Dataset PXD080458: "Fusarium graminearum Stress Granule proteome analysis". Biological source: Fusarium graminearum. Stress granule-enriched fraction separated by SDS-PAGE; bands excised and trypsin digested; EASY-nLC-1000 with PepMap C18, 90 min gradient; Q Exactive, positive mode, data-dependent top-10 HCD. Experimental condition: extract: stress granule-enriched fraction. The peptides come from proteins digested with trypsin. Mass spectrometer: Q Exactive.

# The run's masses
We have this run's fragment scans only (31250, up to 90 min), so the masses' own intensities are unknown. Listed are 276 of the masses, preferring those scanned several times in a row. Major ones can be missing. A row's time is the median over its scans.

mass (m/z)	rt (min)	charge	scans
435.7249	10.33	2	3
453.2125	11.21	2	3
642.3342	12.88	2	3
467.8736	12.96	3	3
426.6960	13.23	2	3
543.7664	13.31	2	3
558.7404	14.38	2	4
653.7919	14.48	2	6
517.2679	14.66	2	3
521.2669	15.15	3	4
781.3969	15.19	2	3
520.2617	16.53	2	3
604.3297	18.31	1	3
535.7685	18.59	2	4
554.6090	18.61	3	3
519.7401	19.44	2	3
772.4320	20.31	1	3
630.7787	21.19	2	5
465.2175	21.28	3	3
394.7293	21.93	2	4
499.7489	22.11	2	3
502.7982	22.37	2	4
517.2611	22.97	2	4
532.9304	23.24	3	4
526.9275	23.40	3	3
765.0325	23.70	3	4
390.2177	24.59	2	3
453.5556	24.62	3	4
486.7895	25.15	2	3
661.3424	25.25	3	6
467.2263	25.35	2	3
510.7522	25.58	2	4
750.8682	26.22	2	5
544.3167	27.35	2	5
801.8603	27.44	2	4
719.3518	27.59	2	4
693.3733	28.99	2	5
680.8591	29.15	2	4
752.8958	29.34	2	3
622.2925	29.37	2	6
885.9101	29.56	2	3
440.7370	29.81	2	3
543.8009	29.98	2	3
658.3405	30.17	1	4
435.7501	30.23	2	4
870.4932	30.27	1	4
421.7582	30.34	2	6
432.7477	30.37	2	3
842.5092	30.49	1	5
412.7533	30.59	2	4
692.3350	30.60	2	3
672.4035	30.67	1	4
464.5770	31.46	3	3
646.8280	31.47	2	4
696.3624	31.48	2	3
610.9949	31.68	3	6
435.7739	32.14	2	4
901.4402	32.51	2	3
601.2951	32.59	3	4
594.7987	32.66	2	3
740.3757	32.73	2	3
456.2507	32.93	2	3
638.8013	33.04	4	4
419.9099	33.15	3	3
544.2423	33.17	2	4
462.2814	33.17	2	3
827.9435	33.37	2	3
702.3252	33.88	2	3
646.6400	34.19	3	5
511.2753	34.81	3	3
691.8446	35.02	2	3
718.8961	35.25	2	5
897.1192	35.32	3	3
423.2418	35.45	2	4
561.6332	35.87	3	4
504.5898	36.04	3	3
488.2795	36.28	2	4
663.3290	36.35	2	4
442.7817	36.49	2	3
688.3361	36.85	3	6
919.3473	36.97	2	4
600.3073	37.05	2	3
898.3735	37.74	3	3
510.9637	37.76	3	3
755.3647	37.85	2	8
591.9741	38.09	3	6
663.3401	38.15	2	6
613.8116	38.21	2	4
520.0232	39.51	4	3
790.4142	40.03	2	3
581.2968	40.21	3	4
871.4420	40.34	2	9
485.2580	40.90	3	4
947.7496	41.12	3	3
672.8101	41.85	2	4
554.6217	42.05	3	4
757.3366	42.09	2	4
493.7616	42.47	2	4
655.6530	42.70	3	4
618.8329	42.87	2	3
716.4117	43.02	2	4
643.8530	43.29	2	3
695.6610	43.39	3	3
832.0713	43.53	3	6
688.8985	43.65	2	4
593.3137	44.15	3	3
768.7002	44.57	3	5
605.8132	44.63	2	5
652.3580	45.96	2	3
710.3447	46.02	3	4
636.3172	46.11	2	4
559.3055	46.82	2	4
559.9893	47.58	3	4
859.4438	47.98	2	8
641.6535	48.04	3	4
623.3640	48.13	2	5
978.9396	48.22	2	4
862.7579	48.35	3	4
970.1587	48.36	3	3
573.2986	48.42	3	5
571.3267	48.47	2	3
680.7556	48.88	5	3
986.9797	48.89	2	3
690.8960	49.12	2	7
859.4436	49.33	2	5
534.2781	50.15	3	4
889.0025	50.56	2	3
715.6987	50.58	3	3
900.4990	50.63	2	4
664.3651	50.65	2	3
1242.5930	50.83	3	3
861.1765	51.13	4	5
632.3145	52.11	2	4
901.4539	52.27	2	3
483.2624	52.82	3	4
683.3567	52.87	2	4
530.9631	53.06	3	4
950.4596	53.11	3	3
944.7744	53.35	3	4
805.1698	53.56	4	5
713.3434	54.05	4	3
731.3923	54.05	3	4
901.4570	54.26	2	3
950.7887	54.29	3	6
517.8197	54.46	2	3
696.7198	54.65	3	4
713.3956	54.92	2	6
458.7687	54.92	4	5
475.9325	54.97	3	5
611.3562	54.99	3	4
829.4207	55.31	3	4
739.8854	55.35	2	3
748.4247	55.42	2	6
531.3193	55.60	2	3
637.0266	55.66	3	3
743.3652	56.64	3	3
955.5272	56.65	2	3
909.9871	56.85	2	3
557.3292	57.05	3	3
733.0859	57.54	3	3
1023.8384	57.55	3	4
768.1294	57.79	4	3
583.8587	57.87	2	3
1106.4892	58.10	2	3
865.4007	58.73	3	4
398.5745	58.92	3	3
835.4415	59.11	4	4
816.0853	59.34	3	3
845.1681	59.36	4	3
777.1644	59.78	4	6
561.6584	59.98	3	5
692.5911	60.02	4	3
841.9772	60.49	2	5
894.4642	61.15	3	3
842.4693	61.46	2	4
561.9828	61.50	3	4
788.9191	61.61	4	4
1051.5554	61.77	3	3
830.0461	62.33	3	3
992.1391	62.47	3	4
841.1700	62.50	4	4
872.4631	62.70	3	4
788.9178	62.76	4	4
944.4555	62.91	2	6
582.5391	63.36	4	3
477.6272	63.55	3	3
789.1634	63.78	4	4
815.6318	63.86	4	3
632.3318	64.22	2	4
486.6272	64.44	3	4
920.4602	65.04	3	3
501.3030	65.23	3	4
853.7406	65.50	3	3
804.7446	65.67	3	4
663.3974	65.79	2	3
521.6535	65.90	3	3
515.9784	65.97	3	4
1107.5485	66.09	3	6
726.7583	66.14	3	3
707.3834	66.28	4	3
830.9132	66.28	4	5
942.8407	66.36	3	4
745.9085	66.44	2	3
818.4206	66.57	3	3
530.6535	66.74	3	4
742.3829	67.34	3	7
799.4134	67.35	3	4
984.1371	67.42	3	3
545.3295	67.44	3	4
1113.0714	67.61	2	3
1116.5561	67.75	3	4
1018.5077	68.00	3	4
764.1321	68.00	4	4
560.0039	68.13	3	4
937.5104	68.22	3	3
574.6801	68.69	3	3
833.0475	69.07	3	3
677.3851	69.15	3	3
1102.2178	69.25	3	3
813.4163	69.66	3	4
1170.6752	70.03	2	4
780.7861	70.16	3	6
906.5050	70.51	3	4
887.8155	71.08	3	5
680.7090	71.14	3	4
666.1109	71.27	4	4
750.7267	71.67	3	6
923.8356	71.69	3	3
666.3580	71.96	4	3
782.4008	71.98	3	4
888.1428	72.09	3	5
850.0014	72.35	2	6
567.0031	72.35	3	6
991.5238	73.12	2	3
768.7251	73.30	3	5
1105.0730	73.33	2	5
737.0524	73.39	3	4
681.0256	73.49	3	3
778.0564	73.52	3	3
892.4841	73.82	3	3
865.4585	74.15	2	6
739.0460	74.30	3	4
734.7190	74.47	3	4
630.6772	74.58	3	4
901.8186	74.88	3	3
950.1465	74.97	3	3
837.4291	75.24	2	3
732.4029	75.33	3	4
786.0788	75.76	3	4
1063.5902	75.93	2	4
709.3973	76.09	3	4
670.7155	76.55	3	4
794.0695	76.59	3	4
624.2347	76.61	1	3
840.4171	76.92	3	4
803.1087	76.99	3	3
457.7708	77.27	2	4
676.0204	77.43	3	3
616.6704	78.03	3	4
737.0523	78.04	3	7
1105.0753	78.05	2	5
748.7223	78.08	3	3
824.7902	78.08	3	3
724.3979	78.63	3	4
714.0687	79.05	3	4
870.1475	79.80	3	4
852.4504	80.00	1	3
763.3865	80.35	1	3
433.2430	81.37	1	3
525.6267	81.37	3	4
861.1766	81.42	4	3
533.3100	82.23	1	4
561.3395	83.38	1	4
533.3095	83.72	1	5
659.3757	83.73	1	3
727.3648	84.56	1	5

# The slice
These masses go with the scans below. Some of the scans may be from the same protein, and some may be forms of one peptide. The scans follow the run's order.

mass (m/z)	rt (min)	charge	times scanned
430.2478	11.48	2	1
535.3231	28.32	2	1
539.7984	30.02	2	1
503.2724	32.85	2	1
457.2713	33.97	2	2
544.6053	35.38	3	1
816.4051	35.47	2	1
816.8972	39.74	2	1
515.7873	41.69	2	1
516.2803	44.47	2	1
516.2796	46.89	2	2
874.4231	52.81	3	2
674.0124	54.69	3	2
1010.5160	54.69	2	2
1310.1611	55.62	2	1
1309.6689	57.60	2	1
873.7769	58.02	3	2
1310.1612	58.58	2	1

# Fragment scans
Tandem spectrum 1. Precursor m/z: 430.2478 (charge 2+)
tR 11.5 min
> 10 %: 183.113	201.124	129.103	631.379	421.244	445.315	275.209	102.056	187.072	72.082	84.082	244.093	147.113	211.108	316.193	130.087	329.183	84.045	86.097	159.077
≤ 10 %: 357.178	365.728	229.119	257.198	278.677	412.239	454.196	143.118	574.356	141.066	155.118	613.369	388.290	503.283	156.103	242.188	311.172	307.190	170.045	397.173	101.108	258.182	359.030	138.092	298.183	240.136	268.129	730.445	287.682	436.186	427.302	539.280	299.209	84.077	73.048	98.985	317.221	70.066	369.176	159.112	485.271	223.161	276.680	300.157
Hits:
1. EVGEGIKK (prob. 0.99)
From: NADP-dependent oxidoreductase domain-containing protein (FUG_LOCUS416613, A0A4U9FBU3, Gibberella zeae)
Marked peaks: 147.11 [y1]; 275.21 [y2]; 388.29 [y3]; 445.32 [y4]; 223.16 [y4 2+]; 574.36 [y5]; 287.68 [y5 2+]; 631.38 [y6]; 316.19 [y6 2+]; 730.45 [y7]; 365.73 [y7 2+]; 229.12 [b2]; 129.10 [y1-H2O]; 130.09 [y1-NH3]; 257.20 [y2-H2O]; 258.18 [y2-NH3]; 427.30 [y4-H2O]; 278.68 [y5-H2O 2+]; 613.37 [y6-H2O]; 307.19 [y6-H2O 2+]; 211.11 [b2-H2O]; 268.13 [b3-H2O]; 397.17 [b4-H2O]; 454.20 [b5-H2O]; 102.06 [a1]; 201.12 [a2]; 421.24 [precursor-H2O 2+]; 159.08 [internal GE-CO]; 187.07 [internal GE]; 242.19 [internal IK]; 244.09 [internal GEG]; 299.21 [internal GIK]; 300.16 [internal EGI]; 357.18 [internal GEGI]; 72.08 [imm. V]; 84.05 [imm. E-H2O]; 84.08 [imm. K-NH3]; 86.10 [imm. L/I]; 101.11 [imm. K]

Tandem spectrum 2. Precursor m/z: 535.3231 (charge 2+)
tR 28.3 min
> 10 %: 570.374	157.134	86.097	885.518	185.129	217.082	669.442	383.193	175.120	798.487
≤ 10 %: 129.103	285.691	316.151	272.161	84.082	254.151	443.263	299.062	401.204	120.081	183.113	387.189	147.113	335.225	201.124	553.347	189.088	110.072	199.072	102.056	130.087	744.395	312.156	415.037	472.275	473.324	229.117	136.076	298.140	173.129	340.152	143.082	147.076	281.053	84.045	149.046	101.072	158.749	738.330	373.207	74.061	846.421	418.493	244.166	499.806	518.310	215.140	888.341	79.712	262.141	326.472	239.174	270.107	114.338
Hits:
1. ALSEVPGLKR (prob. 0.99)
From: NADP-dependent oxidoreductase domain-containing protein (FUG_LOCUS416613, A0A4U9FBU3, Gibberella zeae)
Marked peaks: 175.12 [y1]; 473.32 [y4]; 570.37 [y5]; 285.69 [y5 2+]; 669.44 [y6]; 335.23 [y6 2+]; 798.49 [y7]; 885.52 [y8]; 443.26 [y8 2+]; 499.81 [y9 2+]; 185.13 [b2]; 272.16 [b3]; 401.20 [b4]; 553.35 [y5-NH3]; 254.15 [b3-H2O]; 383.19 [b4-H2O]; 157.13 [a2]; 244.17 [a3]; 373.21 [a4]; 173.13 [internal LS-CO]; 183.11 [internal LS-H2O]; 189.09 [internal SE-CO]; 199.07 [internal SE-H2O]; 201.12 [internal LS]; 217.08 [internal SE]; 229.12 [internal EV]; 298.14 [internal SEV-H2O]; 316.15 [internal SEV]; 84.05 [imm. E-H2O]; 84.08 [imm. K-NH3]; 86.10 [imm. L/I]; 102.06 [imm. E]

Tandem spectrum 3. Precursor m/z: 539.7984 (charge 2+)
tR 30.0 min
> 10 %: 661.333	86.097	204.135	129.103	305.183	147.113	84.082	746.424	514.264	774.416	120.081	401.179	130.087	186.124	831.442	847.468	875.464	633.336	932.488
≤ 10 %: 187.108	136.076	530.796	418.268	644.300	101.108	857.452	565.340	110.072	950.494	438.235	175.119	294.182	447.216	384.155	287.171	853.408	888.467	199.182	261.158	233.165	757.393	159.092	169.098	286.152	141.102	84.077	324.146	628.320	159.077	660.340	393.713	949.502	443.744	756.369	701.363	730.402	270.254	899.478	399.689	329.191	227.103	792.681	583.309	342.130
Hits:
1. REDIFITGK (prob. 0.99)
From: NADP-dependent oxidoreductase domain-containing protein (FUG_LOCUS416613, A0A4U9FBU3, Gibberella zeae)
Marked peaks: 147.11 [y1]; 204.14 [y2]; 305.18 [y3]; 418.27 [y4]; 565.34 [y5]; 286.15 [b2]; 401.18 [b3]; 514.26 [b4]; 661.33 [b5]; 774.42 [b6]; 875.46 [b7]; 438.24 [b7 2+]; 932.49 [b8]; 129.10 [y1-H2O]; 130.09 [y1-NH3]; 186.12 [y2-H2O]; 187.11 [y2-NH3]; 287.17 [y3-H2O]; 384.16 [b3-NH3]; 644.30 [b5-NH3]; 757.39 [b6-NH3]; 857.45 [b7-H2O]; 633.34 [a5]; 746.42 [a6]; 847.47 [a7]; 530.80 [precursor-H2O 2+]; 159.08 [internal TG]; 84.08 [imm. K-NH3]; 86.10 [imm. L/I]; 101.11 [imm. K]; 120.08 [imm. F]

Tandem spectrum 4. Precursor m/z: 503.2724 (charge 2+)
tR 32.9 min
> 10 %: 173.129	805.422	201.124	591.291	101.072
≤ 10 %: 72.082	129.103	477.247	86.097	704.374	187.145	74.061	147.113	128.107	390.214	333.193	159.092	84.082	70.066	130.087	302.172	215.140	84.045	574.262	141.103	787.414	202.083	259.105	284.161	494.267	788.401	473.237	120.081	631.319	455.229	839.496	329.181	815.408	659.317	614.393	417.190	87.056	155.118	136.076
Hits:
1. TVTLNSGWK (prob. 0.99)
From: NADP-dependent oxidoreductase domain-containing protein (FUG_LOCUS416613, A0A4U9FBU3, Gibberella zeae)
Marked peaks: 147.11 [y1]; 333.19 [y2]; 390.21 [y3]; 477.25 [y4]; 591.29 [y5]; 704.37 [y6]; 805.42 [y7]; 201.12 [b2]; 302.17 [b3]; 129.10 [y1-H2O]; 130.09 [y1-NH3]; 574.26 [y5-NH3]; 787.41 [y7-H2O]; 788.40 [y7-NH3]; 284.16 [b3-H2O]; 74.06 [a1]; 173.13 [a2]; 494.27 [precursor-H2O 2+]; 187.15 [internal TL-CO]; 202.08 [internal NS]; 215.14 [internal TL]; 259.11 [internal NSG]; 329.18 [internal TLN]; 72.08 [imm. V]; 84.08 [imm. K-NH3]; 86.10 [imm. L/I]; 87.06 [imm. N]; 159.09 [imm. W]

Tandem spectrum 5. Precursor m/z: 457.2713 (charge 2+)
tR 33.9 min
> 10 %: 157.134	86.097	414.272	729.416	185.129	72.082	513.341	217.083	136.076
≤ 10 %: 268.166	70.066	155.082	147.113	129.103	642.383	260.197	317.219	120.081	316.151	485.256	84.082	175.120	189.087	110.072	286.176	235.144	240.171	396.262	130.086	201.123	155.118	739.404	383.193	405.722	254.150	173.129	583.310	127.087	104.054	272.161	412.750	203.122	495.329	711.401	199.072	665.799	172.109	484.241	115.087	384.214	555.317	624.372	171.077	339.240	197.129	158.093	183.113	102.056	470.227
Relative to scan 2, the neutral mass is about 156.10 Da lighter. The peaks in common include scan 2's b2 and b3. Moved by the same mass: that scan's y4 to 317.22 (y3 here), y5 to 414.27 (y4 here), y6 to 513.34 (y5 here), y7 to 642.38 (y6 here), y8 to 729.42 (y7 here).
Hits:
1. ALSEVPGLK (prob. 0.99)
From: NADP-dependent oxidoreductase domain-containing protein (FUG_LOCUS416613, A0A4U9FBU3, Gibberella zeae)
Marked peaks: 147.11 [y1]; 260.20 [y2]; 317.22 [y3]; 414.27 [y4]; 513.34 [y5]; 642.38 [y6]; 729.42 [y7]; 185.13 [b2]; 272.16 [b3]; 129.10 [y1-H2O]; 130.09 [y1-NH3]; 396.26 [y4-H2O]; 624.37 [y6-H2O]; 711.40 [y7-H2O]; 412.75 [y8-H2O 2+]; 254.15 [b3-H2O]; 383.19 [b4-H2O]; 157.13 [a2]; 127.09 [internal PG-CO]; 155.08 [internal PG]; 173.13 [internal LS-CO]; 183.11 [internal LS-H2O]; 189.09 [internal SE-CO]; 197.13 [internal VP]; 199.07 [internal SE-H2O]; 201.12 [internal LS]; 217.08 [internal SE]; 268.17 [internal PGL]; 316.15 [internal SEV]; 70.07 [imm. P]; 72.08 [imm. V]; 84.08 [imm. K-NH3]; 86.10 [imm. L/I]; 102.06 [imm. E]

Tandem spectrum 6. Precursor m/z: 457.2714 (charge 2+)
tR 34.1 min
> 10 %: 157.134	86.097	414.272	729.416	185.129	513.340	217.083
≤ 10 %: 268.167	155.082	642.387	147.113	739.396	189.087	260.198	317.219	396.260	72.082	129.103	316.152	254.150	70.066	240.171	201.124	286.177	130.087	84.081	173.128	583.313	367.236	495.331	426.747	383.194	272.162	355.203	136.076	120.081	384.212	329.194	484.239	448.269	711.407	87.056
The same precursor as scan 5 and at about the same time. The peaks in common include that scan's b3, y1, y2, y3, y4, y5, y6 and y7.
Hits:
1. ALSEVPGLK (prob. 0.99)
From: NADP-dependent oxidoreductase domain-containing protein (FUG_LOCUS416613, A0A4U9FBU3, Gibberella zeae)
Marked peaks: 147.11 [y1]; 260.20 [y2]; 317.22 [y3]; 414.27 [y4]; 513.34 [y5]; 642.39 [y6]; 729.42 [y7]; 185.13 [b2]; 272.16 [b3]; 129.10 [y1-H2O]; 130.09 [y1-NH3]; 396.26 [y4-H2O]; 711.41 [y7-H2O]; 254.15 [b3-H2O]; 383.19 [b4-H2O]; 157.13 [a2]; 448.27 [precursor-H2O 2+]; 155.08 [internal PG]; 173.13 [internal LS-CO]; 189.09 [internal SE-CO]; 201.12 [internal LS]; 217.08 [internal SE]; 268.17 [internal PGL]; 316.15 [internal SEV]; 367.24 [internal VPGL]; 70.07 [imm. P]; 72.08 [imm. V]; 84.08 [imm. K-NH3]; 86.10 [imm. L/I]

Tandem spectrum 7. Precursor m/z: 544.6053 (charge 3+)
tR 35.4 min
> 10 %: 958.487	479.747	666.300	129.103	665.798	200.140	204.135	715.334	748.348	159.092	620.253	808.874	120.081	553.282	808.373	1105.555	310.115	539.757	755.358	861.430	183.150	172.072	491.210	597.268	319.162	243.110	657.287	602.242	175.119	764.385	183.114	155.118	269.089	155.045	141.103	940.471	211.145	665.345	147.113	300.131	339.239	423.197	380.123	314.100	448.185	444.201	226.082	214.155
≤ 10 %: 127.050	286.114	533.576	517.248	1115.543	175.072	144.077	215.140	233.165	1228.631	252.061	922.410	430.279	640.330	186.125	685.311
Hits:
1. NGNQLFPLKEGDDGK (prob. 0.99)
From: NADP-dependent oxidoreductase domain-containing protein (FUG_LOCUS416613, A0A4U9FBU3, Gibberella zeae)
Marked peaks: 147.11 [y1]; 204.14 [y2]; 319.16 [y3]; 491.21 [y5]; 620.25 [y6]; 748.35 [y7]; 861.43 [y8]; 958.49 [y9]; 479.75 [y9 2+]; 1105.56 [y10]; 553.28 [y10 2+]; 172.07 [b2]; 286.11 [b3]; 129.10 [y1-H2O]; 186.13 [y2-H2O]; 602.24 [y6-H2O]; 940.47 [y9-H2O]; 665.35 [y12-NH3 2+]; 155.05 [b2-NH3]; 269.09 [b3-NH3]; 144.08 [a2]; 183.15 [internal PL-CO]; 211.15 [internal PL]; 243.11 [internal NQ]; 300.13 [internal GNQ]; 339.24 [internal PLK]; 640.33 [internal PLKEGD]; 120.08 [imm. F]

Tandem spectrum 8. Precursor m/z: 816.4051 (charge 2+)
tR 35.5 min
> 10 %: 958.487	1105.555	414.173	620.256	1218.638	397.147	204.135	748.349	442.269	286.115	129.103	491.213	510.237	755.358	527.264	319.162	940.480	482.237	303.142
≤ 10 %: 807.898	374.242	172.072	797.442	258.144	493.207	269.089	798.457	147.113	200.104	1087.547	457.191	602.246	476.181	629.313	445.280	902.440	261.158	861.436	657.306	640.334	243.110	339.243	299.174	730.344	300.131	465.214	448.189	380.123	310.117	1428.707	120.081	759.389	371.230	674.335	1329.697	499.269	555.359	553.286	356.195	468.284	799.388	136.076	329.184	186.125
Same neutral mass as scan 7, in a different charge state and at about the same time. The peaks in common include scan 7's y3, y5, y6, y7, y8, y9, y10 and y10 2+.
Hits:
1. NGNQLFPLKEGDDGK (prob. 0.99)
From: NADP-dependent oxidoreductase domain-containing protein (FUG_LOCUS416613, A0A4U9FBU3, Gibberella zeae)
Marked peaks: 147.11 [y1]; 204.14 [y2]; 319.16 [y3]; 491.21 [y5]; 620.26 [y6]; 748.35 [y7]; 861.44 [y8]; 958.49 [y9]; 1105.56 [y10]; 553.29 [y10 2+]; 1218.64 [y11]; 759.39 [y14 2+]; 172.07 [b2]; 286.12 [b3]; 414.17 [b4]; 527.26 [b5]; 674.34 [b6]; 129.10 [y1-H2O]; 186.13 [y2-H2O]; 602.25 [y6-H2O]; 730.34 [y7-H2O]; 940.48 [y9-H2O]; 1087.55 [y10-H2O]; 269.09 [b3-NH3]; 397.15 [b4-NH3]; 510.24 [b5-NH3]; 657.31 [b6-NH3]; 807.90 [precursor-NH3 2+]; 243.11 [internal NQ]; 258.14 [internal KE]; 300.13 [internal GNQ]; 339.24 [internal PLK]; 356.20 [internal NQL]; 371.23 [internal LKE]; 468.28 [internal PLKE]; 640.33 [internal PLKEGD]; 120.08 [imm. F]

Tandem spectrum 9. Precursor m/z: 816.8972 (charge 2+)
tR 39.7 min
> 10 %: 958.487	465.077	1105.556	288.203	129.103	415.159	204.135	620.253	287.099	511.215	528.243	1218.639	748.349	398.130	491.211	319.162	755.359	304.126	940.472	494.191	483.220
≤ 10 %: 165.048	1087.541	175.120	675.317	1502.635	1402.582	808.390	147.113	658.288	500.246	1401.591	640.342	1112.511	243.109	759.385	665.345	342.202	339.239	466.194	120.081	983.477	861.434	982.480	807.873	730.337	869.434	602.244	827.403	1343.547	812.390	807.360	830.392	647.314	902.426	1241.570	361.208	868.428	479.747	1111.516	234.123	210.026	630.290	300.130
Compared with scan 8, the neutral mass is about 0.98 Da heavier. Shared peaks include that scan's y5, y6, y7, y8, y9, y10, y11 and y14 2+. Moved by the same mass: scan 8's b3 to 287.10, b4 to 415.16, b5 to 528.24, b6 to 675.32.
Hits:
1. N[Deamidated]GNQLFPLKEGDDGK (prob. 0.95)
From: NADP-dependent oxidoreductase domain-containing protein (FUG_LOCUS416613, A0A4U9FBU3, Gibberella zeae)
Marked peaks: 147.11 [y1]; 204.14 [y2]; 319.16 [y3]; 491.21 [y5]; 620.25 [y6]; 748.35 [y7]; 861.43 [y8]; 958.49 [y9]; 479.75 [y9 2+]; 1105.56 [y10]; 1218.64 [y11]; 759.39 [y14 2+]; 287.10 [b3]; 415.16 [b4]; 528.24 [b5]; 675.32 [b6]; 129.10 [y1-H2O]; 602.24 [y6-H2O]; 730.34 [y7-H2O]; 940.47 [y9-H2O]; 1087.54 [y10-H2O]; 665.35 [y12-NH3 2+]; 398.13 [b4-NH3]; 511.22 [b5-NH3]; 658.29 [b6-NH3]; 868.43 [b8-NH3]; 500.25 [a5]; 647.31 [a6]; 808.39 [precursor-NH3 2+]; 243.11 [internal NQ]; 300.13 [internal GNQ]; 339.24 [internal PLK]; 120.08 [imm. F]

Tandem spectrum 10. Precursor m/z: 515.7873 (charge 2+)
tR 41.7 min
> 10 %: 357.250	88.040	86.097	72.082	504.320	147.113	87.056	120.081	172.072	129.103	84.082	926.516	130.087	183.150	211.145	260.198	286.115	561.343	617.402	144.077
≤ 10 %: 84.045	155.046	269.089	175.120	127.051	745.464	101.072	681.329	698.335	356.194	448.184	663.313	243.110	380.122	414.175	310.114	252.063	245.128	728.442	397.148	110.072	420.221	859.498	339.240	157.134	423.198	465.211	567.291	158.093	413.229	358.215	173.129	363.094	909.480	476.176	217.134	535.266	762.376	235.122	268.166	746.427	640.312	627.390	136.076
Compared with scan 7, this peptide measures about 601.23 Da lighter. Recurring here: that scan's b2, b3 and y1. Shifted by that mass: scan 7's y8 to 260.20 (y2 here), y9 to 357.25 (y3 here), y10 to 504.32 (y4 here).
Hits:
1. NGNQLFPLK (prob. 0.99)
From: NADP-dependent oxidoreductase domain-containing protein (FUG_LOCUS416613, A0A4U9FBU3, Gibberella zeae)
Marked peaks: 147.11 [y1]; 260.20 [y2]; 357.25 [y3]; 504.32 [y4]; 617.40 [y5]; 745.46 [y6]; 859.50 [y7]; 172.07 [b2]; 286.12 [b3]; 414.18 [b4]; 129.10 [y1-H2O]; 130.09 [y1-NH3]; 339.24 [y3-H2O]; 728.44 [y6-NH3]; 155.05 [b2-NH3]; 269.09 [b3-NH3]; 397.15 [b4-NH3]; 87.06 [a1]; 144.08 [a2]; 183.15 [internal PL-CO]; 211.15 [internal PL]; 217.13 [internal FP-CO]; 243.11 [internal NQ]; 245.13 [internal FP]; 356.19 [internal NQL]; 358.22 [internal LFP]; 84.05 [imm. Q-NH3]; 84.08 [imm. K-NH3]; 86.10 [imm. L/I]; 101.07 [imm. Q]; 120.08 [imm. F]

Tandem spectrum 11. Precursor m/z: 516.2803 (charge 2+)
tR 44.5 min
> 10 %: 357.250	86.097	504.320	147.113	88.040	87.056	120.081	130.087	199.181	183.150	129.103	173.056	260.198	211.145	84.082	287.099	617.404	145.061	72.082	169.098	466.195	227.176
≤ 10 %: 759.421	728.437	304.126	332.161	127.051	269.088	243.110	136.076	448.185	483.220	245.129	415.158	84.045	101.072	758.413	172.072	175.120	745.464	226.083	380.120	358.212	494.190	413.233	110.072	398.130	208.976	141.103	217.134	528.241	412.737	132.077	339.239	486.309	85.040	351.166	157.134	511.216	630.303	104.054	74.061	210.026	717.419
Against scan 10, the neutral mass is about 0.99 Da heavier. Recurring here: that scan's y1, y2, y3, y4, y5 and y6. Moved by the same mass: scan 10's b2 to 173.06, b3 to 287.10, b4 to 415.16.
Hits:
1. N[Deamidated]GNQLFPLK (prob. 0.95)
From: NADP-dependent oxidoreductase domain-containing protein (FUG_LOCUS416613, A0A4U9FBU3, Gibberella zeae)
Marked peaks: 147.11 [y1]; 260.20 [y2]; 357.25 [y3]; 504.32 [y4]; 617.40 [y5]; 745.46 [y6]; 173.06 [b2]; 287.10 [b3]; 415.16 [b4]; 528.24 [b5]; 129.10 [y1-H2O]; 130.09 [y1-NH3]; 339.24 [y3-H2O]; 486.31 [y4-H2O]; 728.44 [y6-NH3]; 269.09 [b3-H2O]; 398.13 [b4-NH3]; 511.22 [b5-NH3]; 88.04 [a1]; 145.06 [a2]; 172.07 [internal GN]; 183.15 [internal PL-CO]; 211.15 [internal PL]; 217.13 [internal FP-CO]; 243.11 [internal NQ]; 245.13 [internal FP]; 358.21 [internal LFP]; 84.05 [imm. Q-NH3]; 84.08 [imm. K-NH3]; 86.10 [imm. L/I]; 87.06 [imm. N]; 101.07 [imm. Q]; 120.08 [imm. F]

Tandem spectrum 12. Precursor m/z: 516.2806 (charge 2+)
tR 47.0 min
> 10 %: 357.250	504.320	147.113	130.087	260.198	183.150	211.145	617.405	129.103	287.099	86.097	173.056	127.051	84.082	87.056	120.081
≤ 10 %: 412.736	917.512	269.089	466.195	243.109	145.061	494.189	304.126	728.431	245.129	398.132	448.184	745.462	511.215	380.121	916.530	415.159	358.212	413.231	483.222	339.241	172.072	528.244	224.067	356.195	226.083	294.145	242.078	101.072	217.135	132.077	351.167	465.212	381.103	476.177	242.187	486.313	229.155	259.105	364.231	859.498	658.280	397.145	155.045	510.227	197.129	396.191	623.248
The same precursor as scan 11, but 3 min later. The peaks in common include that scan's b4, b5, y1, y2, y3, y4, y5 and y6.
Hits:
1. N[Deamidated]GNQLFPLK (prob. 0.95)
From: NADP-dependent oxidoreductase domain-containing protein (FUG_LOCUS416613, A0A4U9FBU3, Gibberella zeae)
Marked peaks: 147.11 [y1]; 260.20 [y2]; 357.25 [y3]; 504.32 [y4]; 617.41 [y5]; 745.46 [y6]; 859.50 [y7]; 916.53 [y8]; 173.06 [b2]; 287.10 [b3]; 415.16 [b4]; 528.24 [b5]; 129.10 [y1-H2O]; 130.09 [y1-NH3]; 242.19 [y2-H2O]; 339.24 [y3-H2O]; 728.43 [y6-NH3]; 155.05 [b2-H2O]; 269.09 [b3-H2O]; 397.15 [b4-H2O]; 398.13 [b4-NH3]; 510.23 [b5-H2O]; 511.22 [b5-NH3]; 658.28 [b6-NH3]; 145.06 [a2]; 259.11 [a3]; 172.07 [internal GN]; 183.15 [internal PL-CO]; 211.15 [internal PL]; 217.14 [internal FP-CO]; 243.11 [internal NQ]; 245.13 [internal FP]; 356.20 [internal NQL]; 358.21 [internal LFP]; 84.08 [imm. K-NH3]; 86.10 [imm. L/I]; 87.06 [imm. N]; 101.07 [imm. Q]; 120.08 [imm. F]

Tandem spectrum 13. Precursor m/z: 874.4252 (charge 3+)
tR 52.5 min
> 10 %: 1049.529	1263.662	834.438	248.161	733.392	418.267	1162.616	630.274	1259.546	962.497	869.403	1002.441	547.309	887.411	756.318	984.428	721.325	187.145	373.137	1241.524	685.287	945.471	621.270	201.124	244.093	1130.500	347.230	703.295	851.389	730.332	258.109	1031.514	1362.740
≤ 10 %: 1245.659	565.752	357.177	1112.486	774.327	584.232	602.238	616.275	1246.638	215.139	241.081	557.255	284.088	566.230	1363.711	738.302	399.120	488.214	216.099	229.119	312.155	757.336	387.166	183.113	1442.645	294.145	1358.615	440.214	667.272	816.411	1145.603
Hits:
1. EGDDGKTALDQEVTLSQTWEAVTK (prob. 0.99)
From: NADP-dependent oxidoreductase domain-containing protein (FUG_LOCUS416613, A0A4U9FBU3, Gibberella zeae)
Marked peaks: 248.16 [y2]; 347.23 [y3]; 418.27 [y4]; 547.31 [y5]; 733.39 [y6]; 834.44 [y7]; 962.50 [y8]; 1049.53 [y9]; 1162.62 [y10]; 1263.66 [y11]; 1362.74 [y12]; 602.24 [b6]; 703.30 [b7]; 774.33 [b8]; 887.41 [b9]; 1002.44 [b10]; 1130.50 [b11]; 565.75 [b11 2+]; 1259.55 [b12]; 630.27 [b12 2+]; 1358.62 [b13]; 730.33 [b14 2+]; 201.12 [y4-NH3 2+]; 945.47 [y8-NH3]; 1031.51 [y9-H2O]; 1245.66 [y11-H2O]; 1246.64 [y11-NH3]; 284.09 [b3-H2O]; 399.12 [b4-H2O]; 584.23 [b6-H2O]; 685.29 [b7-H2O]; 756.32 [b8-H2O]; 869.40 [b9-H2O]; 984.43 [b10-H2O]; 1112.49 [b11-H2O]; 1241.52 [b12-H2O]; 621.27 [b12-H2O 2+]; 1442.65 [b14-NH3]; 721.33 [b14-H2O 2+]; 187.15 [internal TL-CO]; 215.14 [internal TL]; 216.10 [internal SQ]; 229.12 [internal LD]; 244.09 [internal DQ]; 258.11 [internal QE]; 357.18 [internal LDQ]; 373.14 [internal DQE]; 387.17 [internal WEA]; 488.21 [internal TWEA]

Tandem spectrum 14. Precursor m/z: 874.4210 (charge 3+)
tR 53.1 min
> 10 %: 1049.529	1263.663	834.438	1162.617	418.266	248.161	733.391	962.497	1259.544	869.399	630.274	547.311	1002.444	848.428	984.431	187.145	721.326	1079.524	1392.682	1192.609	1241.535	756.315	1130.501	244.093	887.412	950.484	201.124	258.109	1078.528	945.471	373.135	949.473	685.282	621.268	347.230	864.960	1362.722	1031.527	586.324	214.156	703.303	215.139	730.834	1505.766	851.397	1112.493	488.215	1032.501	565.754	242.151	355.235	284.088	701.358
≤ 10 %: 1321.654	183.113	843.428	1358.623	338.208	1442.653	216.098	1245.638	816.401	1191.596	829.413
The same precursor as scan 13. Recurring here: that scan's y5, y6, y7, y8, y9, y10, y11 and y12.
Hits:
1. EGDDGKTALDQEVTLSQTWEAVTK (prob. 0.99)
From: NADP-dependent oxidoreductase domain-containing protein (FUG_LOCUS416613, A0A4U9FBU3, Gibberella zeae)
Marked peaks: 248.16 [y2]; 347.23 [y3]; 418.27 [y4]; 547.31 [y5]; 733.39 [y6]; 834.44 [y7]; 962.50 [y8]; 1049.53 [y9]; 1162.62 [y10]; 1263.66 [y11]; 1362.72 [y12]; 887.41 [b9]; 1002.44 [b10]; 1130.50 [b11]; 565.75 [b11 2+]; 1259.54 [b12]; 630.27 [b12 2+]; 1358.62 [b13]; 201.12 [y4-NH3 2+]; 945.47 [y8-NH3]; 1031.53 [y9-H2O]; 1032.50 [y9-NH3]; 284.09 [b3-H2O]; 685.28 [b7-H2O]; 756.32 [b8-H2O]; 869.40 [b9-H2O]; 984.43 [b10-H2O]; 1112.49 [b11-H2O]; 1241.54 [b12-H2O]; 621.27 [b12-H2O 2+]; 721.33 [b14-H2O 2+]; 187.15 [internal TL-CO]; 215.14 [internal TL]; 216.10 [internal SQ]; 244.09 [internal DQ]; 258.11 [internal QE]; 373.14 [internal DQE]; 488.22 [internal TWEA]
Probable co-eluting peptide: QLLAELETPSDFVQR (2+, m/z 873.45): 242.15 [b2]; 355.24 [b3]; 848.43 [y7]; 949.47 [y8]; 1078.53 [y9]

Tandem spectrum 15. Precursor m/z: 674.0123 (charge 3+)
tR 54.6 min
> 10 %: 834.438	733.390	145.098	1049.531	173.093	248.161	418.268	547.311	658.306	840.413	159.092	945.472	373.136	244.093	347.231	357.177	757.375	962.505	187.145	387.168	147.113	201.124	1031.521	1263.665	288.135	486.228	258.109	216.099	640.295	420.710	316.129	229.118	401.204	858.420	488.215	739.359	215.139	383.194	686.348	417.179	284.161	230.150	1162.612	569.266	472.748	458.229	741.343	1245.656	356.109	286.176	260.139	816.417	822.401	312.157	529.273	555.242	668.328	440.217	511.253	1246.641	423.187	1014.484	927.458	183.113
Relative to scan 14, this peptide measures about 601.23 Da lighter. The peaks in common include that scan's y4, y5, y6, y7, y8, y9, y10 and y11. Shifted by that mass: scan 14's b12 to 658.31 (b6 here).
Hits:
1. TALDQEVTLSQTWEAVTK (prob. 0.99)
From: NADP-dependent oxidoreductase domain-containing protein (FUG_LOCUS416613, A0A4U9FBU3, Gibberella zeae)
Marked peaks: 147.11 [y1]; 248.16 [y2]; 347.23 [y3]; 418.27 [y4]; 547.31 [y5]; 733.39 [y6]; 834.44 [y7]; 962.51 [y8]; 1049.53 [y9]; 1162.61 [y10]; 1263.67 [y11]; 173.09 [b2]; 286.18 [b3]; 401.20 [b4]; 658.31 [b6]; 757.38 [b7]; 858.42 [b8]; 230.15 [y2-H2O]; 201.12 [y4-NH3 2+]; 945.47 [y8-NH3]; 472.75 [y8-H2O 2+]; 1031.52 [y9-H2O]; 1245.66 [y11-H2O]; 1246.64 [y11-NH3]; 383.19 [b4-H2O]; 511.25 [b5-H2O]; 640.30 [b6-H2O]; 739.36 [b7-H2O]; 840.41 [b8-H2O]; 145.10 [a2]; 187.15 [internal TL-CO]; 215.14 [internal TL]; 216.10 [internal SQ]; 229.12 [internal LD]; 244.09 [internal DQ]; 258.11 [internal QE]; 260.14 [internal TW-CO]; 288.14 [internal TW]; 316.13 [internal WE]; 357.18 [internal LDQ]; 373.14 [internal DQE]; 387.17 [internal WEA]; 417.18 [internal TWE]; 458.23 [internal QEVT]; 488.22 [internal TWEA]; 159.09 [imm. W]

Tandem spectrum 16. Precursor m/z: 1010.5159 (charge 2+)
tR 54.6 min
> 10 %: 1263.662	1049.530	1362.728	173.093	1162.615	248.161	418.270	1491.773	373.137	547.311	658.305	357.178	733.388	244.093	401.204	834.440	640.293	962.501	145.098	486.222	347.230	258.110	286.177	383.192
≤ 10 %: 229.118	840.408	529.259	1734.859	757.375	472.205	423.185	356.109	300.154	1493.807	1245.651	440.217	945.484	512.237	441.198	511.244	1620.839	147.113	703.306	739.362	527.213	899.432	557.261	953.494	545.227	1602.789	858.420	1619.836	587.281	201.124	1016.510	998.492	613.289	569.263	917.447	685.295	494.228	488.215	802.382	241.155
The same neutral mass as scan 15, at another charge and at about the same time. Recurring here: that scan's y4, y5, y6, y7, y8, y9, y10 and y11.
Hits:
1. TALDQEVTLSQTWEAVTK (prob. 0.99)
From: NADP-dependent oxidoreductase domain-containing protein (FUG_LOCUS416613, A0A4U9FBU3, Gibberella zeae)
Marked peaks: 147.11 [y1]; 248.16 [y2]; 347.23 [y3]; 418.27 [y4]; 547.31 [y5]; 733.39 [y6]; 834.44 [y7]; 962.50 [y8]; 1049.53 [y9]; 1162.62 [y10]; 1263.66 [y11]; 1362.73 [y12]; 1491.77 [y13]; 1619.84 [y14]; 1734.86 [y15]; 173.09 [b2]; 286.18 [b3]; 401.20 [b4]; 529.26 [b5]; 658.31 [b6]; 757.38 [b7]; 858.42 [b8]; 1245.65 [y11-H2O]; 383.19 [b4-H2O]; 512.24 [b5-NH3]; 640.29 [b6-H2O]; 739.36 [b7-H2O]; 840.41 [b8-H2O]; 953.49 [b9-H2O]; 145.10 [a2]; 201.12 [internal VT]; 229.12 [internal LD]; 244.09 [internal DQ]; 258.11 [internal QE]; 300.15 [internal ALD]; 357.18 [internal LDQ]; 373.14 [internal DQE]; 472.21 [internal DQEV]; 486.22 [internal LDQE]; 488.22 [internal TWEA]; 1620.84 [y14 13C]

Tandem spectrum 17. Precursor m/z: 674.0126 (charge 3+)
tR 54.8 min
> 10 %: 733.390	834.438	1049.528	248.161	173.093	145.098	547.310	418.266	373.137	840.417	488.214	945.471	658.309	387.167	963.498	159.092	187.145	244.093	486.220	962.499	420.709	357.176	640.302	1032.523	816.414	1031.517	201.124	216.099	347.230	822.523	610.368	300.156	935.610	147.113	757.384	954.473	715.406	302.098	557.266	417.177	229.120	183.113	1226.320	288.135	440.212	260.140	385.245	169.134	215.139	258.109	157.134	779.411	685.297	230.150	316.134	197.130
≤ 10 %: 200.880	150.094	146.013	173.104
The same precursor as scan 15 and at about the same time. The peaks in common include that scan's y2, y3, y4, y5, y6, y7, y8 and y9.
Hits:
1. TALDQEVTLSQTWEAVTK (prob. 0.99)
From: NADP-dependent oxidoreductase domain-containing protein (FUG_LOCUS416613, A0A4U9FBU3, Gibberella zeae)
Marked peaks: 147.11 [y1]; 248.16 [y2]; 347.23 [y3]; 418.27 [y4]; 547.31 [y5]; 733.39 [y6]; 834.44 [y7]; 962.50 [y8]; 1049.53 [y9]; 173.09 [b2]; 658.31 [b6]; 230.15 [y2-H2O]; 201.12 [y4-NH3 2+]; 945.47 [y8-NH3]; 1031.52 [y9-H2O]; 840.42 [b8-H2O]; 954.47 [b9-NH3]; 145.10 [a2]; 187.15 [internal TL-CO]; 197.13 [internal TL-H2O]; 215.14 [internal TL]; 216.10 [internal SQ]; 229.12 [internal LD]; 244.09 [internal DQ]; 258.11 [internal QE]; 260.14 [internal TW-CO]; 288.14 [internal TW]; 300.16 [internal ALD]; 357.18 [internal LDQ]; 373.14 [internal DQE]; 387.17 [internal WEA]; 417.18 [internal TWE]; 486.22 [internal LDQE]; 488.21 [internal TWEA]; 159.09 [imm. W]; 1032.52 [y9-H2O 13C]

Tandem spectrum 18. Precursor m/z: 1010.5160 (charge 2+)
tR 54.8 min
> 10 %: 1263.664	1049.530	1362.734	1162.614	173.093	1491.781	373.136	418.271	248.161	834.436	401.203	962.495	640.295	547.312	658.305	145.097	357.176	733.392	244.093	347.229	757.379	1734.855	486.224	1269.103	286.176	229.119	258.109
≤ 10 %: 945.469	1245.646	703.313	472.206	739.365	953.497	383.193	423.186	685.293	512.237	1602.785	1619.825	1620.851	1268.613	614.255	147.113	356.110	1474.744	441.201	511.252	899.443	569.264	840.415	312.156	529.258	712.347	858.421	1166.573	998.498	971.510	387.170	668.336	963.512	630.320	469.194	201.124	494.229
The same precursor as scan 16 and at about the same time. The peaks in common include scan 16's y8, y9, y10, y11, y12, y13, y14 and y15.
Hits:
1. TALDQEVTLSQTWEAVTK (prob. 0.99)
From: NADP-dependent oxidoreductase domain-containing protein (FUG_LOCUS416613, A0A4U9FBU3, Gibberella zeae)
Marked peaks: 147.11 [y1]; 248.16 [y2]; 347.23 [y3]; 418.27 [y4]; 547.31 [y5]; 733.39 [y6]; 834.44 [y7]; 962.50 [y8]; 1049.53 [y9]; 1162.61 [y10]; 1263.66 [y11]; 1362.73 [y12]; 1491.78 [y13]; 1619.83 [y14]; 1734.86 [y15]; 173.09 [b2]; 286.18 [b3]; 401.20 [b4]; 529.26 [b5]; 658.31 [b6]; 757.38 [b7]; 858.42 [b8]; 971.51 [b9]; 1602.79 [b14]; 945.47 [y8-NH3]; 1245.65 [y11-H2O]; 1474.74 [y13-NH3]; 383.19 [b4-H2O]; 511.25 [b5-H2O]; 512.24 [b5-NH3]; 640.30 [b6-H2O]; 739.37 [b7-H2O]; 840.42 [b8-H2O]; 953.50 [b9-H2O]; 145.10 [a2]; 201.12 [internal VT]; 229.12 [internal LD]; 244.09 [internal DQ]; 258.11 [internal QE]; 357.18 [internal LDQ]; 373.14 [internal DQE]; 387.17 [internal WEA]; 472.21 [internal DQEV]; 486.22 [internal LDQE]

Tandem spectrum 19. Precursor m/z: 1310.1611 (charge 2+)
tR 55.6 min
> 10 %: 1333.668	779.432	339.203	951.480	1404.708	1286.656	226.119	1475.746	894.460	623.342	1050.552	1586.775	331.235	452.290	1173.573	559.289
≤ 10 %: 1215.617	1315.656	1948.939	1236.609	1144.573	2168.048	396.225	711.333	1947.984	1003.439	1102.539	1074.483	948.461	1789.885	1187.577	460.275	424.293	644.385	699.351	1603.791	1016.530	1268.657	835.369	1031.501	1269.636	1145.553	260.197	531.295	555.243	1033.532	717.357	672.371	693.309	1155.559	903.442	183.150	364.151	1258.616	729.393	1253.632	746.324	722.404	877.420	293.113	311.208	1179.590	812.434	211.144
Hits:
1. IPQIGYGTWQAAPGEVGN[Deamidated]GVYEALK (prob. 0.99)
From: NADP-dependent oxidoreductase domain-containing protein (FUG_LOCUS416613, A0A4U9FBU3, Gibberella zeae)
Marked peaks: 260.20 [y2]; 331.24 [y3]; 460.28 [y4]; 623.34 [y5]; 722.40 [y6]; 779.43 [y7]; 894.46 [y8]; 951.48 [y9]; 1050.55 [y10]; 1179.59 [y11]; 1236.61 [y12]; 1333.67 [y13]; 1404.71 [y14]; 1475.75 [y15]; 1603.79 [y16]; 1789.89 [y17]; 2168.05 [y21]; 1253.63 [y24 2+]; 211.14 [b2]; 339.20 [b3]; 452.29 [b4]; 672.37 [b6]; 729.39 [b7]; 1016.53 [b9]; 1144.57 [b10]; 1215.62 [b11]; 1286.66 [b12]; 877.42 [y8-NH3]; 1033.53 [y10-NH3]; 1315.66 [y13-H2O]; 1586.78 [y16-NH3]; 812.43 [b8-H2O]; 1268.66 [b12-H2O]; 1269.64 [b12-NH3]; 183.15 [a2]; 311.21 [a3]; 424.29 [a4]; 226.12 [internal PQ]; 293.11 [internal YE]; 364.15 [internal YEA]; 396.23 [internal PQIG]; 555.24 [internal PGEVGN[Deamidated]]; 559.29 [internal PQIGY]

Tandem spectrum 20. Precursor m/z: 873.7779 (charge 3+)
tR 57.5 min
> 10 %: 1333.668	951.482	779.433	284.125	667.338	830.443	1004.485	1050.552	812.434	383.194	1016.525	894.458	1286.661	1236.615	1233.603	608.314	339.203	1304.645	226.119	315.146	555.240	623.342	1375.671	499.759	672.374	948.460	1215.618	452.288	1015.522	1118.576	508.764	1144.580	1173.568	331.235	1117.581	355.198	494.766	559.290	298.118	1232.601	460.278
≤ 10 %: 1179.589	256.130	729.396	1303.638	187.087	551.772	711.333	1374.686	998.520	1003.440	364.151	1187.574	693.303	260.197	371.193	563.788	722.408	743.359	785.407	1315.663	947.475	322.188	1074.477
Same neutral mass as scan 19, at another charge, but 2 min later. Recurring here: that scan's y6, y7, y8, y9, y10, y11, y12 and y13.
Hits:
1. IPQIGYGTWQAAPGEVGN[Deamidated]GVYEALK (prob. 0.98)
From: NADP-dependent oxidoreductase domain-containing protein (FUG_LOCUS416613, A0A4U9FBU3, Gibberella zeae)
Marked peaks: 260.20 [y2]; 331.24 [y3]; 460.28 [y4]; 623.34 [y5]; 722.41 [y6]; 779.43 [y7]; 894.46 [y8]; 951.48 [y9]; 1050.55 [y10]; 1179.59 [y11]; 1236.62 [y12]; 1333.67 [y13]; 667.34 [y13 2+]; 339.20 [b3]; 452.29 [b4]; 672.37 [b6]; 729.40 [b7]; 830.44 [b8]; 1016.53 [b9]; 1144.58 [b10]; 1215.62 [b11]; 1286.66 [b12]; 1315.66 [y13-H2O]; 812.43 [b8-H2O]; 998.52 [b9-H2O]; 226.12 [internal PQ]; 284.13 [internal PGE]; 315.15 [internal WQ]; 364.15 [internal YEA]; 383.19 [internal PGEV]; 555.24 [internal PGEVGN[Deamidated]]; 559.29 [internal PQIGY]

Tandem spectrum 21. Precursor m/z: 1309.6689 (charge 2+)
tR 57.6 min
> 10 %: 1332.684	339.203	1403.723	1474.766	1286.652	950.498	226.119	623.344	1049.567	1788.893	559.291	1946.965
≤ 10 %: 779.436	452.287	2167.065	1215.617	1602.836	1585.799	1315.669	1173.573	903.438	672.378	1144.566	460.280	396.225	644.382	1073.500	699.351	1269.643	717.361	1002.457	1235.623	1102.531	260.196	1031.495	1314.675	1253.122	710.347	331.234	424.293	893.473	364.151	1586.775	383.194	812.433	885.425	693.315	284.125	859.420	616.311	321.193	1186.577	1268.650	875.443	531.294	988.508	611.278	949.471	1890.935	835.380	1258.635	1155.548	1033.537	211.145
Compared with scan 19, this peptide measures about 0.98 Da lighter. Shared peaks include that scan's b10, b11, b12, y2, y3, y4, y5 and y7. Moved by the same mass: scan 19's y8 to 893.47, y9 to 950.50, y10 to 1049.57, y12 to 1235.62, y13 to 1332.68.
Hits:
1. IPQIGYGTWQAAPGEVGNGVYEALK (prob. 0.99)
From: NADP-dependent oxidoreductase domain-containing protein (FUG_LOCUS416613, A0A4U9FBU3, Gibberella zeae)
Marked peaks: 260.20 [y2]; 331.23 [y3]; 460.28 [y4]; 623.34 [y5]; 779.44 [y7]; 893.47 [y8]; 950.50 [y9]; 1049.57 [y10]; 1235.62 [y12]; 1332.68 [y13]; 1403.72 [y14]; 1474.77 [y15]; 1602.84 [y16]; 1788.89 [y17]; 1946.97 [y19]; 2167.07 [y21]; 1253.12 [y24 2+]; 211.15 [b2]; 339.20 [b3]; 452.29 [b4]; 672.38 [b6]; 1144.57 [b10]; 1215.62 [b11]; 1286.65 [b12]; 1314.68 [y13-H2O]; 1315.67 [y13-NH3]; 1585.80 [y16-NH3]; 321.19 [b3-H2O]; 812.43 [b8-H2O]; 1268.65 [b12-H2O]; 1269.64 [b12-NH3]; 424.29 [a4]; 644.38 [a6]; 226.12 [internal PQ]; 284.13 [internal PGE]; 364.15 [internal YEA]; 383.19 [internal PGEV]; 396.23 [internal PQIG]; 559.29 [internal PQIGY]; 616.31 [internal PQIGYG]

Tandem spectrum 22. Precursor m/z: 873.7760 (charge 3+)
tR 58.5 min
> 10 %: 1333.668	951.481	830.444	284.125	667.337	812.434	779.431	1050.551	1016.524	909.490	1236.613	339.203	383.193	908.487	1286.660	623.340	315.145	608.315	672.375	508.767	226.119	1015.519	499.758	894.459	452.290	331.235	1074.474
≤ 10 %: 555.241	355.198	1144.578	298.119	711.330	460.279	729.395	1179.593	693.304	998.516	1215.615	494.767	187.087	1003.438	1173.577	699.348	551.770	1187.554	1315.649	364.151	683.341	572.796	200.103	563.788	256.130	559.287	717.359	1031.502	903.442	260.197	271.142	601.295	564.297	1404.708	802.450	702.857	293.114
The same neutral mass as scan 19, in a different charge state, but 3 min later. The peaks in common include scan 19's y7, y8, y9, y10, y11, y12, y13 and y14.
Hits:
1. IPQIGYGTWQAAPGEVGN[Deamidated]GVYEALK (prob. 0.98)
From: NADP-dependent oxidoreductase domain-containing protein (FUG_LOCUS416613, A0A4U9FBU3, Gibberella zeae)
Marked peaks: 260.20 [y2]; 331.24 [y3]; 460.28 [y4]; 623.34 [y5]; 779.43 [y7]; 894.46 [y8]; 951.48 [y9]; 1050.55 [y10]; 1179.59 [y11]; 1236.61 [y12]; 1333.67 [y13]; 667.34 [y13 2+]; 1404.71 [y14]; 702.86 [y14 2+]; 339.20 [b3]; 452.29 [b4]; 672.38 [b6]; 729.40 [b7]; 830.44 [b8]; 1016.52 [b9]; 1144.58 [b10]; 1215.62 [b11]; 1286.66 [b12]; 1315.65 [y13-H2O]; 812.43 [b8-H2O]; 998.52 [b9-H2O]; 802.45 [a8]; 200.10 [internal QA]; 226.12 [internal PQ]; 271.14 [internal QAA]; 284.13 [internal PGE]; 293.11 [internal YE]; 315.15 [internal WQ]; 364.15 [internal YEA]; 383.19 [internal PGEV]; 555.24 [internal PGEVGN[Deamidated]]; 559.29 [internal PQIGY]

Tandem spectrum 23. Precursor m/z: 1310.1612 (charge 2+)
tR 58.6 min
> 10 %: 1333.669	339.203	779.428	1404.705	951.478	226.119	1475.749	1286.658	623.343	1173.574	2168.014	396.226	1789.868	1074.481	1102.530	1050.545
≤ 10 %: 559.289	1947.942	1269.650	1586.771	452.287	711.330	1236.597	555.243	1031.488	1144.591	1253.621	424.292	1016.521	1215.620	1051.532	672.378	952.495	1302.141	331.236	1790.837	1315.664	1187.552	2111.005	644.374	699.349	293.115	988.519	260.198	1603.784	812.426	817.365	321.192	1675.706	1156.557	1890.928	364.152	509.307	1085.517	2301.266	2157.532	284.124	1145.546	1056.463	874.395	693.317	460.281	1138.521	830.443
Same precursor as scan 19, but 3 min later. Shared peaks include that scan's y12, y13, y14, y15, y16, y17, y21 and y24 2+.
Hits:
1. IPQIGYGTWQAAPGEVGN[Deamidated]GVYEALK (prob. 0.98)
From: NADP-dependent oxidoreductase domain-containing protein (FUG_LOCUS416613, A0A4U9FBU3, Gibberella zeae)
Marked peaks: 260.20 [y2]; 331.24 [y3]; 460.28 [y4]; 623.34 [y5]; 779.43 [y7]; 951.48 [y9]; 1050.55 [y10]; 1236.60 [y12]; 1333.67 [y13]; 1404.71 [y14]; 1475.75 [y15]; 1603.78 [y16]; 1789.87 [y17]; 1890.93 [y18]; 1947.94 [y19]; 2111.01 [y20]; 2168.01 [y21]; 1253.62 [y24 2+]; 339.20 [b3]; 452.29 [b4]; 509.31 [b5]; 672.38 [b6]; 830.44 [b8]; 1016.52 [b9]; 1144.59 [b10]; 1215.62 [b11]; 1286.66 [b12]; 1315.66 [y13-H2O]; 1586.77 [y16-NH3]; 321.19 [b3-H2O]; 812.43 [b8-H2O]; 1269.65 [b12-NH3]; 424.29 [a4]; 644.37 [a6]; 226.12 [internal PQ]; 284.12 [internal PGE]; 293.12 [internal YE]; 364.15 [internal YEA]; 396.23 [internal PQIG]; 555.24 [internal PGEVGN[Deamidated]]; 559.29 [internal PQIGY]

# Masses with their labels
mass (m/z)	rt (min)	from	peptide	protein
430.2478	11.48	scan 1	EVGEGIKK	NADP-dependent oxidoreductase domain-containing protein (A0A4U9FBU3)
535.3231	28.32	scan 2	ALSEVPGLKR	NADP-dependent oxidoreductase domain-containing protein (A0A4U9FBU3)
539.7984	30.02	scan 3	REDIFITGK	NADP-dependent oxidoreductase domain-containing protein (A0A4U9FBU3)
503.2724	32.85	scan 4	TVTLNSGWK	NADP-dependent oxidoreductase domain-containing protein (A0A4U9FBU3)
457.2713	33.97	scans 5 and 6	ALSEVPGLK	NADP-dependent oxidoreductase domain-containing protein (A0A4U9FBU3)
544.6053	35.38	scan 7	NGNQLFPLKEGDDGK	NADP-dependent oxidoreductase domain-containing protein (A0A4U9FBU3)
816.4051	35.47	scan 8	NGNQLFPLKEGDDGK	NADP-dependent oxidoreductase domain-containing protein (A0A4U9FBU3)
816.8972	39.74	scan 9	N[Deamidated]GNQLFPLKEGDDGK	NADP-dependent oxidoreductase domain-containing protein (A0A4U9FBU3)
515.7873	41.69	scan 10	NGNQLFPLK	NADP-dependent oxidoreductase domain-containing protein (A0A4U9FBU3)
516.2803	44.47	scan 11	N[Deamidated]GNQLFPLK	NADP-dependent oxidoreductase domain-containing protein (A0A4U9FBU3)
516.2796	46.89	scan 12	N[Deamidated]GNQLFPLK	NADP-dependent oxidoreductase domain-containing protein (A0A4U9FBU3)
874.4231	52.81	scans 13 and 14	EGDDGKTALDQEVTLSQTWEAVTK	NADP-dependent oxidoreductase domain-containing protein (A0A4U9FBU3)
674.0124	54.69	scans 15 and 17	TALDQEVTLSQTWEAVTK	NADP-dependent oxidoreductase domain-containing protein (A0A4U9FBU3)
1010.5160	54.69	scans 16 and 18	TALDQEVTLSQTWEAVTK	NADP-dependent oxidoreductase domain-containing protein (A0A4U9FBU3)
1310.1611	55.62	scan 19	IPQIGYGTWQAAPGEVGN[Deamidated]GVYEALK	NADP-dependent oxidoreductase domain-containing protein (A0A4U9FBU3)
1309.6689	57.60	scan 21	IPQIGYGTWQAAPGEVGNGVYEALK	NADP-dependent oxidoreductase domain-containing protein (A0A4U9FBU3)
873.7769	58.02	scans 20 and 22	IPQIGYGTWQAAPGEVGN[Deamidated]GVYEALK	NADP-dependent oxidoreductase domain-containing protein (A0A4U9FBU3)
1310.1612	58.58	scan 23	IPQIGYGTWQAAPGEVGN[Deamidated]GVYEALK	NADP-dependent oxidoreductase domain-containing protein (A0A4U9FBU3)

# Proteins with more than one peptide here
- Scans 1, 2, 3, 4, 5, 6, 7, 8, 9, 10, 11, 12, 13, 14, 15, 16, 17, 18, 19, 20, 21, 22 and 23: 10 peptides of NADP-dependent oxidoreductase domain-containing protein (FUG_LOCUS416613, A0A4U9FBU3, Gibberella zeae). These scans cover residues 6-39, 56-81 and 121-153 of its 332 residues.